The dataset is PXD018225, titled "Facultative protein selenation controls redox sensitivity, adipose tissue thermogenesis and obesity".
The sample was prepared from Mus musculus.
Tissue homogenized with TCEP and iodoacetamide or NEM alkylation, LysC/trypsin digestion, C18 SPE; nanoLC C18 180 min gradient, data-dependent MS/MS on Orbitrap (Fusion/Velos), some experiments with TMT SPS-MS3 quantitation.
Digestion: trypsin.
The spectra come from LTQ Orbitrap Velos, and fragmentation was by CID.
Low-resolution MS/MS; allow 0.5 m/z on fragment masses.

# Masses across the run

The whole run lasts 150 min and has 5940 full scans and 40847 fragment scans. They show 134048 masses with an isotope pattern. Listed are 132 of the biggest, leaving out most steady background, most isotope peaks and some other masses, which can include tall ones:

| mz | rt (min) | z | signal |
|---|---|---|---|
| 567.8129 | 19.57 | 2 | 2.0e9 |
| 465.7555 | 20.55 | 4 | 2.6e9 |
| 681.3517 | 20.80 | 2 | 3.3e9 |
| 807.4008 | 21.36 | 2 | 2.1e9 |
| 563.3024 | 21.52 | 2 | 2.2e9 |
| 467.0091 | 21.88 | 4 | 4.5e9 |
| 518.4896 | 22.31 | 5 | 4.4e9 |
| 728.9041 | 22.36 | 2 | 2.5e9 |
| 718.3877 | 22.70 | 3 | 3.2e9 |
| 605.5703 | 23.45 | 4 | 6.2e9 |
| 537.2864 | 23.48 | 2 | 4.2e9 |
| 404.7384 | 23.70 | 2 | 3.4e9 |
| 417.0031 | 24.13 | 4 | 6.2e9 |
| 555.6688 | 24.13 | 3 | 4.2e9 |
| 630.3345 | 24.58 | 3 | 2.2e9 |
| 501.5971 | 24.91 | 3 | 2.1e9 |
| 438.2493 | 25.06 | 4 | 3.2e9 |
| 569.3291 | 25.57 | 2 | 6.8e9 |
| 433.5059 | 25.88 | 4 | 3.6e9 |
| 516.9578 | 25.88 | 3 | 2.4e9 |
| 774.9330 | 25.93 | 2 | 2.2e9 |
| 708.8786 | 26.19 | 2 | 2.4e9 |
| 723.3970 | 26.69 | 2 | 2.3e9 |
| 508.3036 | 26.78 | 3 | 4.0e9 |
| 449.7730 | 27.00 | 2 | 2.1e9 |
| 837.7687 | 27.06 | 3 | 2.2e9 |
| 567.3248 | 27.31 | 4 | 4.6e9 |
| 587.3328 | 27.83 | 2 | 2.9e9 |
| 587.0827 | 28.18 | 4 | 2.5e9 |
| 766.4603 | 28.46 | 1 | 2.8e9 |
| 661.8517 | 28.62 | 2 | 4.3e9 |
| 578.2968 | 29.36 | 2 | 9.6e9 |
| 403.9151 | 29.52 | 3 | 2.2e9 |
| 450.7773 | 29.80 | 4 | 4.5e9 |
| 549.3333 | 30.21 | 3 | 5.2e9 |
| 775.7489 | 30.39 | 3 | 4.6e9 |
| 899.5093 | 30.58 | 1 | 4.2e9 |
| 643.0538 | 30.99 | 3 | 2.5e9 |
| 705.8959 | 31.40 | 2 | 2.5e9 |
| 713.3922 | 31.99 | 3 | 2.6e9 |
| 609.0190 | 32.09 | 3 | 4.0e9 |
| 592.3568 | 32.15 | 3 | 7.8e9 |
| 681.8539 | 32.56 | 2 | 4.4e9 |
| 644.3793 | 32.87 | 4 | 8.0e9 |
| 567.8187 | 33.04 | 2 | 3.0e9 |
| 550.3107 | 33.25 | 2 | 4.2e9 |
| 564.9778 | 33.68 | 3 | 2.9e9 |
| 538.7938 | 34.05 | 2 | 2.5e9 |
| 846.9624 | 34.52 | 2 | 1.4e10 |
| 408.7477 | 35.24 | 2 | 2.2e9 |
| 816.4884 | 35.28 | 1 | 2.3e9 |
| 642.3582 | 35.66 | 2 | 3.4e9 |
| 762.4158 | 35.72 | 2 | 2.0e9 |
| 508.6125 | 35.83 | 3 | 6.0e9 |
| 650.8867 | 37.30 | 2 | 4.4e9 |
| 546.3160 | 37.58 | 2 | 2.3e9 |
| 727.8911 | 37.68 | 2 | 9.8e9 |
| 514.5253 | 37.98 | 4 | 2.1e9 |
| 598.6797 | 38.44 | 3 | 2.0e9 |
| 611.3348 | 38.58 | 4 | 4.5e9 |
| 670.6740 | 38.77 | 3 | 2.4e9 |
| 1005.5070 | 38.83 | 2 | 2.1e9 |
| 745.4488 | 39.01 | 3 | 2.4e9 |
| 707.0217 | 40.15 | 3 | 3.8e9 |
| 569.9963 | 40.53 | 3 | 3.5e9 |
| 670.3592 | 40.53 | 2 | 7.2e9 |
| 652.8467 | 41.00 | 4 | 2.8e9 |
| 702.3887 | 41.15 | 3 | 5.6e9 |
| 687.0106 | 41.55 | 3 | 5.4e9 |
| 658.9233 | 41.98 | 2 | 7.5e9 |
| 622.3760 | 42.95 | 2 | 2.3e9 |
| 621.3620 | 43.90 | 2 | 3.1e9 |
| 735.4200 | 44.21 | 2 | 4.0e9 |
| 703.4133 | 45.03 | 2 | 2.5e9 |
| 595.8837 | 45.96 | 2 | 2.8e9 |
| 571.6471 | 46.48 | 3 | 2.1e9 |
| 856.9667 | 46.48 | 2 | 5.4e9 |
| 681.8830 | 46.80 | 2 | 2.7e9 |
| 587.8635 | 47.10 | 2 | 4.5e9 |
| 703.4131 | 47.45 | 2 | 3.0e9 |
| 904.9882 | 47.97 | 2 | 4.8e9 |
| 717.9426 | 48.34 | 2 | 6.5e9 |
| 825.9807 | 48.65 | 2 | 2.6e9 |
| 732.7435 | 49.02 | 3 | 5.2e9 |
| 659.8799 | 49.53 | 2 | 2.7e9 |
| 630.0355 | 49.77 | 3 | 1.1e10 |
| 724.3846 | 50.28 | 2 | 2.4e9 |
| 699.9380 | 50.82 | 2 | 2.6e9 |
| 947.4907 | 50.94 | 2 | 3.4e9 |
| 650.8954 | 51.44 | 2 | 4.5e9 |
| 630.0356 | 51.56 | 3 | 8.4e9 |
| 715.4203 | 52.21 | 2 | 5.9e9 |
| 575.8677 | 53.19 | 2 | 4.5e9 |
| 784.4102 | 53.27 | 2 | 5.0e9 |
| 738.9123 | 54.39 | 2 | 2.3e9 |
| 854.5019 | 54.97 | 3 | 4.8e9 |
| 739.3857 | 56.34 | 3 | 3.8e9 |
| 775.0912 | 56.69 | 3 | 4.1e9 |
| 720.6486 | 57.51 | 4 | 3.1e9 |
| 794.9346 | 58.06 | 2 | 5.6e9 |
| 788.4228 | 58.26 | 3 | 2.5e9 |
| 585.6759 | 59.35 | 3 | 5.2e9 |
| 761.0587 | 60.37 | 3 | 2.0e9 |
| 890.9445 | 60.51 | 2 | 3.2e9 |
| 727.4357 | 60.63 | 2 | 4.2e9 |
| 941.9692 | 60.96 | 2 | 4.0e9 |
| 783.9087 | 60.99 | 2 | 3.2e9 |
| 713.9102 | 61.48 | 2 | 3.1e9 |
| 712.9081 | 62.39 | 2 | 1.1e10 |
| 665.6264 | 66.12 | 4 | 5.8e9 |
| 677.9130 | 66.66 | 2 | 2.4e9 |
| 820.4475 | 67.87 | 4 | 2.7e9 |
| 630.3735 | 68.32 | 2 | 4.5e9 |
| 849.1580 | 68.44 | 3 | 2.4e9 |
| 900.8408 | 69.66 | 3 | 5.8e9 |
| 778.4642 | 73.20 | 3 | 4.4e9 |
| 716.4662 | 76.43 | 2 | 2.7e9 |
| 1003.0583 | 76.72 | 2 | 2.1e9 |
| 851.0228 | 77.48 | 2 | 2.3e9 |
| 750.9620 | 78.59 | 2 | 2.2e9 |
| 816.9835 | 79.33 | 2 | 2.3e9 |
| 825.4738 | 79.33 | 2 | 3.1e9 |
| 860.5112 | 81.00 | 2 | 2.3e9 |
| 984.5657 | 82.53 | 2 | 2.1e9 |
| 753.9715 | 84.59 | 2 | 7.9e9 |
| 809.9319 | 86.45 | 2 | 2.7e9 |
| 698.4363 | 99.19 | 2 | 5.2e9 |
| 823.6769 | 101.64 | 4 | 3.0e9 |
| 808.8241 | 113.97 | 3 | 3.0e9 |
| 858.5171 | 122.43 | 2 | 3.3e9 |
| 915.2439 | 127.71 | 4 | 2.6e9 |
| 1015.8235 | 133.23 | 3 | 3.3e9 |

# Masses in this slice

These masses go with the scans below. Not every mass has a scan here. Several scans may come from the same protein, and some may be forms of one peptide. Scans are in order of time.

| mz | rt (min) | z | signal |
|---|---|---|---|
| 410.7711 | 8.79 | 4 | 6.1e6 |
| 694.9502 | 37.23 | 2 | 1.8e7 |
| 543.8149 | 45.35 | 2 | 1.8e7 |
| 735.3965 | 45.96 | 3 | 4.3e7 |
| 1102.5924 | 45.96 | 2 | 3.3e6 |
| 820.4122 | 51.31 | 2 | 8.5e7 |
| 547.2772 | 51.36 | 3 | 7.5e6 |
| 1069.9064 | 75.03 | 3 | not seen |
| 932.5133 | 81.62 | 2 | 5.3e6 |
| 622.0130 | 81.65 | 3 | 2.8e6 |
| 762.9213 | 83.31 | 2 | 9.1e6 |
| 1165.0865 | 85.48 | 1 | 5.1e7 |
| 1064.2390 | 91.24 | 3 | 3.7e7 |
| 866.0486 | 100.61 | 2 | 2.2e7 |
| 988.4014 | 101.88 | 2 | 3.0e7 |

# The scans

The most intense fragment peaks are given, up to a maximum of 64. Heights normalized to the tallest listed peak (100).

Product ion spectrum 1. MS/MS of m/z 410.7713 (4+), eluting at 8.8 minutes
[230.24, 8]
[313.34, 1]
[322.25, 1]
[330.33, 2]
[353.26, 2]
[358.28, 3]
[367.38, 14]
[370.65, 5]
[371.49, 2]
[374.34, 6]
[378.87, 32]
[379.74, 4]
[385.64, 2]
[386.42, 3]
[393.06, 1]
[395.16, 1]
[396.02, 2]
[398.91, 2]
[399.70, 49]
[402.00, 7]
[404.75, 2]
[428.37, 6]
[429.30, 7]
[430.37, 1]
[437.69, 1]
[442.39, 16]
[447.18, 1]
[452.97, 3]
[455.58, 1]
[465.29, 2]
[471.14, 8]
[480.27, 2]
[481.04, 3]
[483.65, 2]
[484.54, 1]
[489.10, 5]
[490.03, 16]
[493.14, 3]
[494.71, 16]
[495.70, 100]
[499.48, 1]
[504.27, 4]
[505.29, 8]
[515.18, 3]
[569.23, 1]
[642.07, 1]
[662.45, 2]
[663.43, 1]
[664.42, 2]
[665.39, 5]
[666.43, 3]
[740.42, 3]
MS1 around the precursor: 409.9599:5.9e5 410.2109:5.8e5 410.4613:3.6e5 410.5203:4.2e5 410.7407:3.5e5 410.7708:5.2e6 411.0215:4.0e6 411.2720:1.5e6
What it could be: unidentified

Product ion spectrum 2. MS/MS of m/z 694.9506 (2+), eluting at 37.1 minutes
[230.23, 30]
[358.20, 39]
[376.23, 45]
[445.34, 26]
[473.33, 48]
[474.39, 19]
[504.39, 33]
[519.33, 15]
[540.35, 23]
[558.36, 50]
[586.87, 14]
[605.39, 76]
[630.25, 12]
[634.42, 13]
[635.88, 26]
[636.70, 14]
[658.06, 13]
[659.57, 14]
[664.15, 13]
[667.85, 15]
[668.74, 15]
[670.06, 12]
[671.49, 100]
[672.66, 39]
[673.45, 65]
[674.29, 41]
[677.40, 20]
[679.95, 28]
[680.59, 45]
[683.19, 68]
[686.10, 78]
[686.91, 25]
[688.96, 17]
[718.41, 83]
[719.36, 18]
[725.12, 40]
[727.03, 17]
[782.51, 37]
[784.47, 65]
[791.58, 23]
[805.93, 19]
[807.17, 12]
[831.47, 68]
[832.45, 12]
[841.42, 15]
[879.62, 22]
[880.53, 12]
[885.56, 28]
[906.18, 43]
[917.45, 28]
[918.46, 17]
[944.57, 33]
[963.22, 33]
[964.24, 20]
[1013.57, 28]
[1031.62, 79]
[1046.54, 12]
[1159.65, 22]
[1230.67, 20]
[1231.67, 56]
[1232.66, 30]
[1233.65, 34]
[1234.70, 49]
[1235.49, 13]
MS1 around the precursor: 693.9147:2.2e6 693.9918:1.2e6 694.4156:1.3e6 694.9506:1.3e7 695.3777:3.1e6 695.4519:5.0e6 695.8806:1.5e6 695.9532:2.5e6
What it could be:
1. (tmt)-QSLLLTQK(tmt) [99%]
From: 5-formyltetrahydrofolate cyclo-ligase (Mthfs, Q9D110)
Interpreted peaks: y1 376.23, y2 504.39, y3 605.39, y4 718.41, y5 831.47, y6 944.57, y7 1031.62, b1 358.20, b2 445.34, b3 558.36, b4 671.49, b5 784.47, b6 885.56, b7 1013.57, b3-H2O 540.35, prec-H2O++ 686.10, b4 isotope 672.66, y4 isotope 719.36, y5 isotope 832.45

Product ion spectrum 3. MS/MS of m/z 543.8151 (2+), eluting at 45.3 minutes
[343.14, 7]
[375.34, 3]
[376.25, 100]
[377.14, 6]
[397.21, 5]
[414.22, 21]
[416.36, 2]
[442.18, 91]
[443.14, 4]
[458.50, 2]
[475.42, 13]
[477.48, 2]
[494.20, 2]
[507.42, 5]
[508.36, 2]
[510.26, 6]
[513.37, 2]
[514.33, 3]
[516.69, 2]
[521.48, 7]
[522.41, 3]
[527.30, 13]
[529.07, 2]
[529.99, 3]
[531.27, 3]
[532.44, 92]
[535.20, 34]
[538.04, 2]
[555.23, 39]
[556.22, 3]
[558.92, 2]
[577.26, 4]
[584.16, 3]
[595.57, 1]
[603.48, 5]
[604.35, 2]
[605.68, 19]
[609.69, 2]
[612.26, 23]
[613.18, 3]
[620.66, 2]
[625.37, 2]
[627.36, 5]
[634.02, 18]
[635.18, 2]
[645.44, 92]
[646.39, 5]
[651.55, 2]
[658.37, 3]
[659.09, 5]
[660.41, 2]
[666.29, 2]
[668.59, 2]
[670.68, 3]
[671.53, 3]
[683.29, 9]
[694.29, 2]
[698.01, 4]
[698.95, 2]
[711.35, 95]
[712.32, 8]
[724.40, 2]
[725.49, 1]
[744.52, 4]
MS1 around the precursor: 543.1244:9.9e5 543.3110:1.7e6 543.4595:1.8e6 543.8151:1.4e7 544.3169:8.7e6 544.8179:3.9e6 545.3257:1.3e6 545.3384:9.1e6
What it could be:
1. C(nem)NVIGVK(tmt) [98%]
From: Mitochondrial Rho GTPase 1 (Rhot1, Q8BG51)
Interpreted peaks: y1 376.25, y2 475.42, y3 532.44, y4 645.44, y5 744.52, b2 343.14, b3 442.18, b4 555.23, b5 612.26, b6 711.35, y3-H2O 514.33, a3 414.22, a4 527.30, prec-H2O++ 535.20, y1 isotope 377.14, b3 isotope 443.14, b4 isotope 556.22, b5 isotope 613.18, y4 isotope 646.39, b6 isotope 712.32

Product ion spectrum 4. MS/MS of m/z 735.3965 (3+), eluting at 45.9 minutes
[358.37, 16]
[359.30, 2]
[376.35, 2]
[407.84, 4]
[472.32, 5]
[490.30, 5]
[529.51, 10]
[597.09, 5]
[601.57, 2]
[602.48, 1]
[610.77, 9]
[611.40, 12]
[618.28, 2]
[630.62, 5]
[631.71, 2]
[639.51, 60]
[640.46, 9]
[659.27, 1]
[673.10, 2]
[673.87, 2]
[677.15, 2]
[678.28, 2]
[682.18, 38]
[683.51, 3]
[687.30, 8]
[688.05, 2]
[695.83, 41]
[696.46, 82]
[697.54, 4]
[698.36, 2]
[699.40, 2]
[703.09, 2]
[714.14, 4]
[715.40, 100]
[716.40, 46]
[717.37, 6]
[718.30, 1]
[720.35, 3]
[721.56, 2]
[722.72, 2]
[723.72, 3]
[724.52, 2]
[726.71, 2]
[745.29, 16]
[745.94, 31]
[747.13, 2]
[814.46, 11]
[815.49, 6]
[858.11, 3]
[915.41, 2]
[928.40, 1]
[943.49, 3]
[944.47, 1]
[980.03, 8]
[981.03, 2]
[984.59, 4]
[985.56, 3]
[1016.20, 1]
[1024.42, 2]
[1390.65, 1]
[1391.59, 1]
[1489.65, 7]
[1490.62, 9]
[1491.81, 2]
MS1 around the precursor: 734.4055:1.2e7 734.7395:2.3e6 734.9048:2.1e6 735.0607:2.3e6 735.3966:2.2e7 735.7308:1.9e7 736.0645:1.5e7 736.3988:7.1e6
What it could be:
1. (tmt)-WFNHENYGLVPQNK(tmt) [98%]
From: Dimethylaniline monooxygenase [N-oxide-forming] 2 (Fmo2, Q8K2I3)
Interpreted peaks: y2 490.30, y4 715.40, y4++ 358.37, y5 814.46, y7 984.59, b5 943.49, b6++ 529.51, b7++ 610.77, b8++ 639.51, b10 1489.65, b10++ 745.29, b12++ 858.11, y10++ or b9++ 695.83, y4 isotope 716.40, y5 isotope 815.49, b5 isotope 944.47, y7 isotope 985.56

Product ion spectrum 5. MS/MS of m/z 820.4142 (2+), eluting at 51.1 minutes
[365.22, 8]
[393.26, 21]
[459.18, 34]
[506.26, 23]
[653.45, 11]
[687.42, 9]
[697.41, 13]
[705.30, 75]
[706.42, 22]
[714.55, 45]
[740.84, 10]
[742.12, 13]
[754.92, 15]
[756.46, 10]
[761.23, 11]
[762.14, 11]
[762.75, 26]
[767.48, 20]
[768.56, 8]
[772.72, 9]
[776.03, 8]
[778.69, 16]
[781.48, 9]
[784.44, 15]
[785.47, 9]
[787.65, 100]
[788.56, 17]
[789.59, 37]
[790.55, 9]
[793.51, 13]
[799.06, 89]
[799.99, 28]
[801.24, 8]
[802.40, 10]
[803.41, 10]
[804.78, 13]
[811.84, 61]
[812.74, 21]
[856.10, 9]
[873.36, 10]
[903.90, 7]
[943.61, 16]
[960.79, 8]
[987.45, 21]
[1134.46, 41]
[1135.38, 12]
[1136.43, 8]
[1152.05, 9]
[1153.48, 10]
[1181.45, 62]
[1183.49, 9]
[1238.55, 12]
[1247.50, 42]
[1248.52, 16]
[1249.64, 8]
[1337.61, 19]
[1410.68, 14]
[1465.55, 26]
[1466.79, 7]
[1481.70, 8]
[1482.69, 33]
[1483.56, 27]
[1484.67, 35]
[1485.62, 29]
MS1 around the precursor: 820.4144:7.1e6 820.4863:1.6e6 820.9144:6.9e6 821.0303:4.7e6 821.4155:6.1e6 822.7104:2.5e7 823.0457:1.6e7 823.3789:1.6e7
What it could be:
1. (tmt)-YLFNC(nem)GEGVQR [99%]
From: Zinc phosphodiesterase ELAC protein 2 (Elac2, Q80Y81)
Interpreted peaks: y4 459.18, y7 873.36, y8 987.45, y9 1134.46, y10 1247.50, b1 393.26, b2 506.26, b3 653.45, b4 767.48, b7 1181.45, b8 1238.55, b9 1337.61, b10 1465.55, a1 365.22, a7 1153.48, prec-H2O++ 811.84, b4 isotope 768.56, y9 isotope 1135.38, y10 isotope 1248.52

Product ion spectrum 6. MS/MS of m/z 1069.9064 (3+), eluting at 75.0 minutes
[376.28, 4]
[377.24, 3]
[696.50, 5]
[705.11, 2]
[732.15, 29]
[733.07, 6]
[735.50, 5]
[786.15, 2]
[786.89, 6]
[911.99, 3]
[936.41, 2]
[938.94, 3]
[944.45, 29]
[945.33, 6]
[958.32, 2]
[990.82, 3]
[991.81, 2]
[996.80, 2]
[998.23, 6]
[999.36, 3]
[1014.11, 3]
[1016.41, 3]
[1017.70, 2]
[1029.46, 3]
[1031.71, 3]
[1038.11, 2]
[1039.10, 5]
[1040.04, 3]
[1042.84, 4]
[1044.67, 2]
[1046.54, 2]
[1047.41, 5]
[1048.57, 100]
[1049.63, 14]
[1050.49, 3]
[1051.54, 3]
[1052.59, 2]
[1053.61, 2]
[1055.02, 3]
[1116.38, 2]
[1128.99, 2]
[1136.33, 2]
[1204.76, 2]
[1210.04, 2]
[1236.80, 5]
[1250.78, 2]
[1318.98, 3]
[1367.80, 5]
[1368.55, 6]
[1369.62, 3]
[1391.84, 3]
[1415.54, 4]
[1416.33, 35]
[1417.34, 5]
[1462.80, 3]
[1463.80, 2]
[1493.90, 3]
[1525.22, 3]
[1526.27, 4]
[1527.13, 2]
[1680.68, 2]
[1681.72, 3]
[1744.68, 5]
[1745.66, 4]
What it could be:
1. (tmt)-M(ox)PPPQAFTC(nem)NTADAPSK(tmt)DIFVK(tmt) at M+1 [85%]
From: Mitochondrial Rho GTPase 1 (Rhot1, Q8BG51)
Interpreted peaks: y1 376.28, y4 735.50, y8 1391.84, y8++ 696.50, y9 1462.80, y14++ 1046.54, y19++ 1318.98, y21+++ 944.45, b13 1744.68, b18++ 1236.80, y9++ or y15+++ 732.15, y9 isotope 1463.80, b13 isotope 1745.66

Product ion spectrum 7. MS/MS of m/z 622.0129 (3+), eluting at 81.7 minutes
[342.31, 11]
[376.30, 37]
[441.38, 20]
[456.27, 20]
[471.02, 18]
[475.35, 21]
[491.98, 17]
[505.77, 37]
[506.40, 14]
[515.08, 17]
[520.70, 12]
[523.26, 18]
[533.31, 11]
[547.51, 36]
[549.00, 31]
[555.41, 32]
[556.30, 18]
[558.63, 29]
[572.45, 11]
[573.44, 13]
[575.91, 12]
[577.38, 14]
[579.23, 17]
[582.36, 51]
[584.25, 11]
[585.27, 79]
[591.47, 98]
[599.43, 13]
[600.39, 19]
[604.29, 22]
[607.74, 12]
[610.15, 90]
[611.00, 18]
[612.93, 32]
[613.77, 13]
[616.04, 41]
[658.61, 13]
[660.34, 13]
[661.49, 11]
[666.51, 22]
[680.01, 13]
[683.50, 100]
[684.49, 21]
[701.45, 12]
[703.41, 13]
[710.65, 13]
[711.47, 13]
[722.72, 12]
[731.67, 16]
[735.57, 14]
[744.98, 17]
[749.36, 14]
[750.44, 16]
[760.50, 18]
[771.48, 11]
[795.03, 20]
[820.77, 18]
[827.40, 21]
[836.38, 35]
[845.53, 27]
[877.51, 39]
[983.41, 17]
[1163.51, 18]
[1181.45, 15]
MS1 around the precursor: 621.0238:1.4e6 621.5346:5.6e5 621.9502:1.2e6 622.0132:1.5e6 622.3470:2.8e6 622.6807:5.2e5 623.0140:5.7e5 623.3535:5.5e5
What it could be:
1. (tmt)-ILVQPTFSDTWATR [99%]
From: Kinesin family member 13B (Kif13b, A0A286YCV9)
Interpreted peaks: y4 533.31, y6 749.36, y7 836.38, y8 983.41, y10 1181.45, y10++ 591.47, b2 456.27, b3 555.41, b4 683.50, b7++ 515.08, b8++ 558.63, b12++ 795.03, b13++ 845.53, b7-H2O++ 505.77, b10++ or b4-NH3 666.51, b4 isotope 684.49

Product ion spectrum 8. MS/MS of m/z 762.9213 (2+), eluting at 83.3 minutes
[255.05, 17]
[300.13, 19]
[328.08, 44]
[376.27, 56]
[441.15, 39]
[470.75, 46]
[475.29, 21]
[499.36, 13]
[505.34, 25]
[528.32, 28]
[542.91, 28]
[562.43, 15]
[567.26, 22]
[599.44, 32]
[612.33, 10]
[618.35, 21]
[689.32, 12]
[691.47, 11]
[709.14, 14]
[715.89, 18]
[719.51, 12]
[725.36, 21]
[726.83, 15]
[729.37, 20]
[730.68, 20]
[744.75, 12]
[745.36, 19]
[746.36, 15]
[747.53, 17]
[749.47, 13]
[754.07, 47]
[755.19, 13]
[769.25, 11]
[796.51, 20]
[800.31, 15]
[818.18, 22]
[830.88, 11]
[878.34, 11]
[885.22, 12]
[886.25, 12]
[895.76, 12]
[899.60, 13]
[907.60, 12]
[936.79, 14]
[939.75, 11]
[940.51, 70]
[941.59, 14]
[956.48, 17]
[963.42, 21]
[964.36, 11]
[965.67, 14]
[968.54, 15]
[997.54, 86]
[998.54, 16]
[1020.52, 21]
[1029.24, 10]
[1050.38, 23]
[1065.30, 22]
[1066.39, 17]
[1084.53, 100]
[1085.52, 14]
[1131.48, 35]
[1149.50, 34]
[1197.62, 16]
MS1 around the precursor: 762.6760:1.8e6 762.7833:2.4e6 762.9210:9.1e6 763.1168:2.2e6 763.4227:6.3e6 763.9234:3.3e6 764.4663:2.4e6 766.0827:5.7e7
What it could be:
1. C(nem)VLSGPPQLEK(tmt) [99%]
From: Zinc phosphodiesterase ELAC protein 2 (Elac2, Q80Y81)
Interpreted peaks: y1 376.27, y2 505.34, y3 618.35, y6 940.51, y6++ 470.75, y7 997.54, y7++ 499.36, y8 1084.53, y8++ 542.91, y9 1197.62, y9++ 599.44, b2 328.08, b3 441.15, b4 528.32, b9 1020.52, b10 1149.50, y4-NH3 729.37, b5-H2O 567.26, b10-H2O 1131.48, a2 300.13, prec-H2O++ 754.07, y6 isotope 941.59, y7 isotope 998.54, y8 isotope 1085.52

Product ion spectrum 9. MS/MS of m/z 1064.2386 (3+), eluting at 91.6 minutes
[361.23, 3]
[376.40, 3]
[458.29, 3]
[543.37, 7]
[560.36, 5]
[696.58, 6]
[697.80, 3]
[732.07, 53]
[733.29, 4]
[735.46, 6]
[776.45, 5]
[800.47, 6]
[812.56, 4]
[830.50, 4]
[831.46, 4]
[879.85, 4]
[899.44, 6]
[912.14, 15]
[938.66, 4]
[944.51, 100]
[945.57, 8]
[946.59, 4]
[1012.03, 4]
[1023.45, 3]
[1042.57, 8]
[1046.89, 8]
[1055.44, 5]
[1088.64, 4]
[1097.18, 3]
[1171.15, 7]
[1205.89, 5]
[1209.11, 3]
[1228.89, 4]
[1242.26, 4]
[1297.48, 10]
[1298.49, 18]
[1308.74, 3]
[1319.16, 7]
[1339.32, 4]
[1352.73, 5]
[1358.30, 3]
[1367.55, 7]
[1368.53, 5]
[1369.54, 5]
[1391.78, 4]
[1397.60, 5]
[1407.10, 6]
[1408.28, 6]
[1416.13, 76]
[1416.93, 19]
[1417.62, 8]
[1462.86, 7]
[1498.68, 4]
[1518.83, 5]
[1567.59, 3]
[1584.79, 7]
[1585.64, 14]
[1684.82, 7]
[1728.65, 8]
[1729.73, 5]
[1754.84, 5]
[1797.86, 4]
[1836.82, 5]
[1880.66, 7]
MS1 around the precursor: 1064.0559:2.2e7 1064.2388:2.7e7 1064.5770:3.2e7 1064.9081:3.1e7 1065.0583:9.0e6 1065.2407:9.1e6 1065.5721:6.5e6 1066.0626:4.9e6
What it could be:
1. (tmt)-MPPPQAFTC(nem)NTADAPSK(tmt)DIFVK(tmt) [99%]
From: Mitochondrial Rho GTPase 1 (Rhot1, Q8BG51)
Interpreted peaks: y1 376.40, y4 735.46, y8 1391.78, y8++ 696.58, y9 1462.86, y15++ 1097.18, y20+++ 912.14, y21++ 1416.13, y21+++ 944.51, b1 361.23, b13 1728.65, b21++ 1408.28, a12 1585.64, y15+++ or y9++ 732.07, b13 isotope 1729.73

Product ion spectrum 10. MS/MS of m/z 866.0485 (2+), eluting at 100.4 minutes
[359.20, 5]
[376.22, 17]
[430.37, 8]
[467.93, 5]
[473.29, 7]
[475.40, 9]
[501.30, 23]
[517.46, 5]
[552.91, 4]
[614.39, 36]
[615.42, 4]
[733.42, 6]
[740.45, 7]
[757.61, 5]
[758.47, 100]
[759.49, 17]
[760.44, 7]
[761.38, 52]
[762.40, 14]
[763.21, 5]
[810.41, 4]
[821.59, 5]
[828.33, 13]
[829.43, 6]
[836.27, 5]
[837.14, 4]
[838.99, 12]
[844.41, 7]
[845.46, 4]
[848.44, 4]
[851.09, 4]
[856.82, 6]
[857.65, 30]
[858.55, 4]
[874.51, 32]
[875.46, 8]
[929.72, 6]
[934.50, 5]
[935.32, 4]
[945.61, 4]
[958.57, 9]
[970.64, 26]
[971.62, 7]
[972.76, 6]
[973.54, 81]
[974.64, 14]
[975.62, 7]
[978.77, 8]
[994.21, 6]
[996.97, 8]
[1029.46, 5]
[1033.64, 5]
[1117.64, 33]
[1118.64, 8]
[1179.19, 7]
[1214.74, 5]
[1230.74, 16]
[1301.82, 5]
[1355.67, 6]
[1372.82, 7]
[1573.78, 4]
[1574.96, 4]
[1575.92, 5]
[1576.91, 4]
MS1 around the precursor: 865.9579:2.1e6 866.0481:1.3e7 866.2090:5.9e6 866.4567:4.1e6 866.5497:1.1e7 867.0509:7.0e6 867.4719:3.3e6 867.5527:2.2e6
What it could be:
1. (tmt)-EAALFIVPSVVK(tmt) [99%]
From: Krev interaction trapped protein 1 (Krit1, Q6S5J6)
Interpreted peaks: y1 376.22, y2 475.40, y5 758.47, y7 970.64, y8 1117.64, y9 1230.74, y10 1301.82, y11 1372.82, b2 430.37, b3 501.30, b4 614.39, b5 761.38, b6 874.51, b7 973.54, y5-H2O 740.45, a3 473.29, a5 733.42, a7 945.61, b4 isotope 615.42, y5 isotope 759.49, b5 isotope 762.40, b6 isotope 875.46, y7 isotope 971.62, b7 isotope 974.64, y8 isotope 1118.64

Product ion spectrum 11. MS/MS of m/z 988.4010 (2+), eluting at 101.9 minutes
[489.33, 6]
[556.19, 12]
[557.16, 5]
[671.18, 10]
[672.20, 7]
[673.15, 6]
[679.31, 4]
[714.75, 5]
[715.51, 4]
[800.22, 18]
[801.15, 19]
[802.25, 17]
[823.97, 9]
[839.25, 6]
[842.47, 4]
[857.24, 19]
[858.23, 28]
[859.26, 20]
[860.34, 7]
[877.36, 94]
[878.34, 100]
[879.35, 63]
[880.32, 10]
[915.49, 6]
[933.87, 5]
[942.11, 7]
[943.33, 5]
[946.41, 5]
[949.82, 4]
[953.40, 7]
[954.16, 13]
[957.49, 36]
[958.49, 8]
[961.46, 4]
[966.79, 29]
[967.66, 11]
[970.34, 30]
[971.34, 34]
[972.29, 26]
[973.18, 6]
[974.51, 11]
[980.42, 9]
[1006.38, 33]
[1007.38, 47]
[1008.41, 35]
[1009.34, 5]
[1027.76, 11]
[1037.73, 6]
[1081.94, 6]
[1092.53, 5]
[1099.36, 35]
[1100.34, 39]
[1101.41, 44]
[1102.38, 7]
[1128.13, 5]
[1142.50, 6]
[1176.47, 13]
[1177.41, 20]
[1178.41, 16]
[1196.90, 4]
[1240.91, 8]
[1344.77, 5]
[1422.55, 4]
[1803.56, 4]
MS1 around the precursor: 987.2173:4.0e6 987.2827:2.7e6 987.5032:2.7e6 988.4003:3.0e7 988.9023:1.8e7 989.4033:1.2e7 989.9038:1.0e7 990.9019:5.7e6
What it could be:
1. C(nem)C(nem)VDEGLEPTC(nem)FER [99%]
From: Dimethylaniline monooxygenase [N-oxide-forming] 2 (Fmo2, Q8K2I3)
Interpreted peaks: y4 679.31, y6 877.36, y7 1006.38, y9 1176.47, b3 556.19, b4 671.18, b5 800.22, b6 857.24, b7 970.34, b8 1099.36, b6-H2O 839.25, b3 isotope 557.16

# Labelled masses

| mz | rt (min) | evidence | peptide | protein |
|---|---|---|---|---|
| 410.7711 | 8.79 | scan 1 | not assigned | - |
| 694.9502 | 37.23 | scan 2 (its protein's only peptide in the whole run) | (tmt)-QSLLLTQK(tmt) | Mthfs (rests on one peptide) |
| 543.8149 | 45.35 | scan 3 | C(nem)NVIGVK(tmt) | Rhot1 |
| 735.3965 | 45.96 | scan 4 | (tmt)-WFNHENYGLVPQNK(tmt) | Fmo2 |
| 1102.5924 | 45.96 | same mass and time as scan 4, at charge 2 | (tmt)-WFNHENYGLVPQNK(tmt) | Fmo2 |
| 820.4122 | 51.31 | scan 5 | (tmt)-YLFNC(nem)GEGVQR | Elac2 |
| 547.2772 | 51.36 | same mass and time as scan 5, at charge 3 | (tmt)-YLFNC(nem)GEGVQR | Elac2 |
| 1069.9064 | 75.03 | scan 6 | (tmt)-M(ox)PPPQAFTC(nem)NTADAPSK(tmt)DIFVK(tmt) at M+1 | Rhot1 |
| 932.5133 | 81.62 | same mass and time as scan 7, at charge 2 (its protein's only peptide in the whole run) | (tmt)-ILVQPTFSDTWATR | Kif13b (rests on one peptide) |
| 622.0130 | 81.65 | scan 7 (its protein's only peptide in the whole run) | (tmt)-ILVQPTFSDTWATR | Kif13b (rests on one peptide) |
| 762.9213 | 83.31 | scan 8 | C(nem)VLSGPPQLEK(tmt) | Elac2 |
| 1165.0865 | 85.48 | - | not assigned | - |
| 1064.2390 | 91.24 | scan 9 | (tmt)-MPPPQAFTC(nem)NTADAPSK(tmt)DIFVK(tmt) | Rhot1 |
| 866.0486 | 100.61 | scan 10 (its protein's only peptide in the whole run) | (tmt)-EAALFIVPSVVK(tmt) | Krit1 (rests on one peptide) |
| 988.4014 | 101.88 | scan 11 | C(nem)C(nem)VDEGLEPTC(nem)FER | Fmo2 |

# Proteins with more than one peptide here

- Scans 3, 6 and 9: 2 peptides of Mitochondrial Rho GTPase 1 (Rhot1, Q8BG51). These scans cover residues 434-440 and 564-585 of its 631 residues.
- Scans 4 and 11: 2 peptides of Dimethylaniline monooxygenase [N-oxide-forming] 2 (Fmo2, Q8K2I3). These scans cover residues 20-33 and 263-276 of its 535 residues.
- Scans 5 and 8: 2 peptides of Zinc phosphodiesterase ELAC protein 2 (Elac2, Q80Y81). These scans cover residues 75-85 and 128-138 of its 831 residues.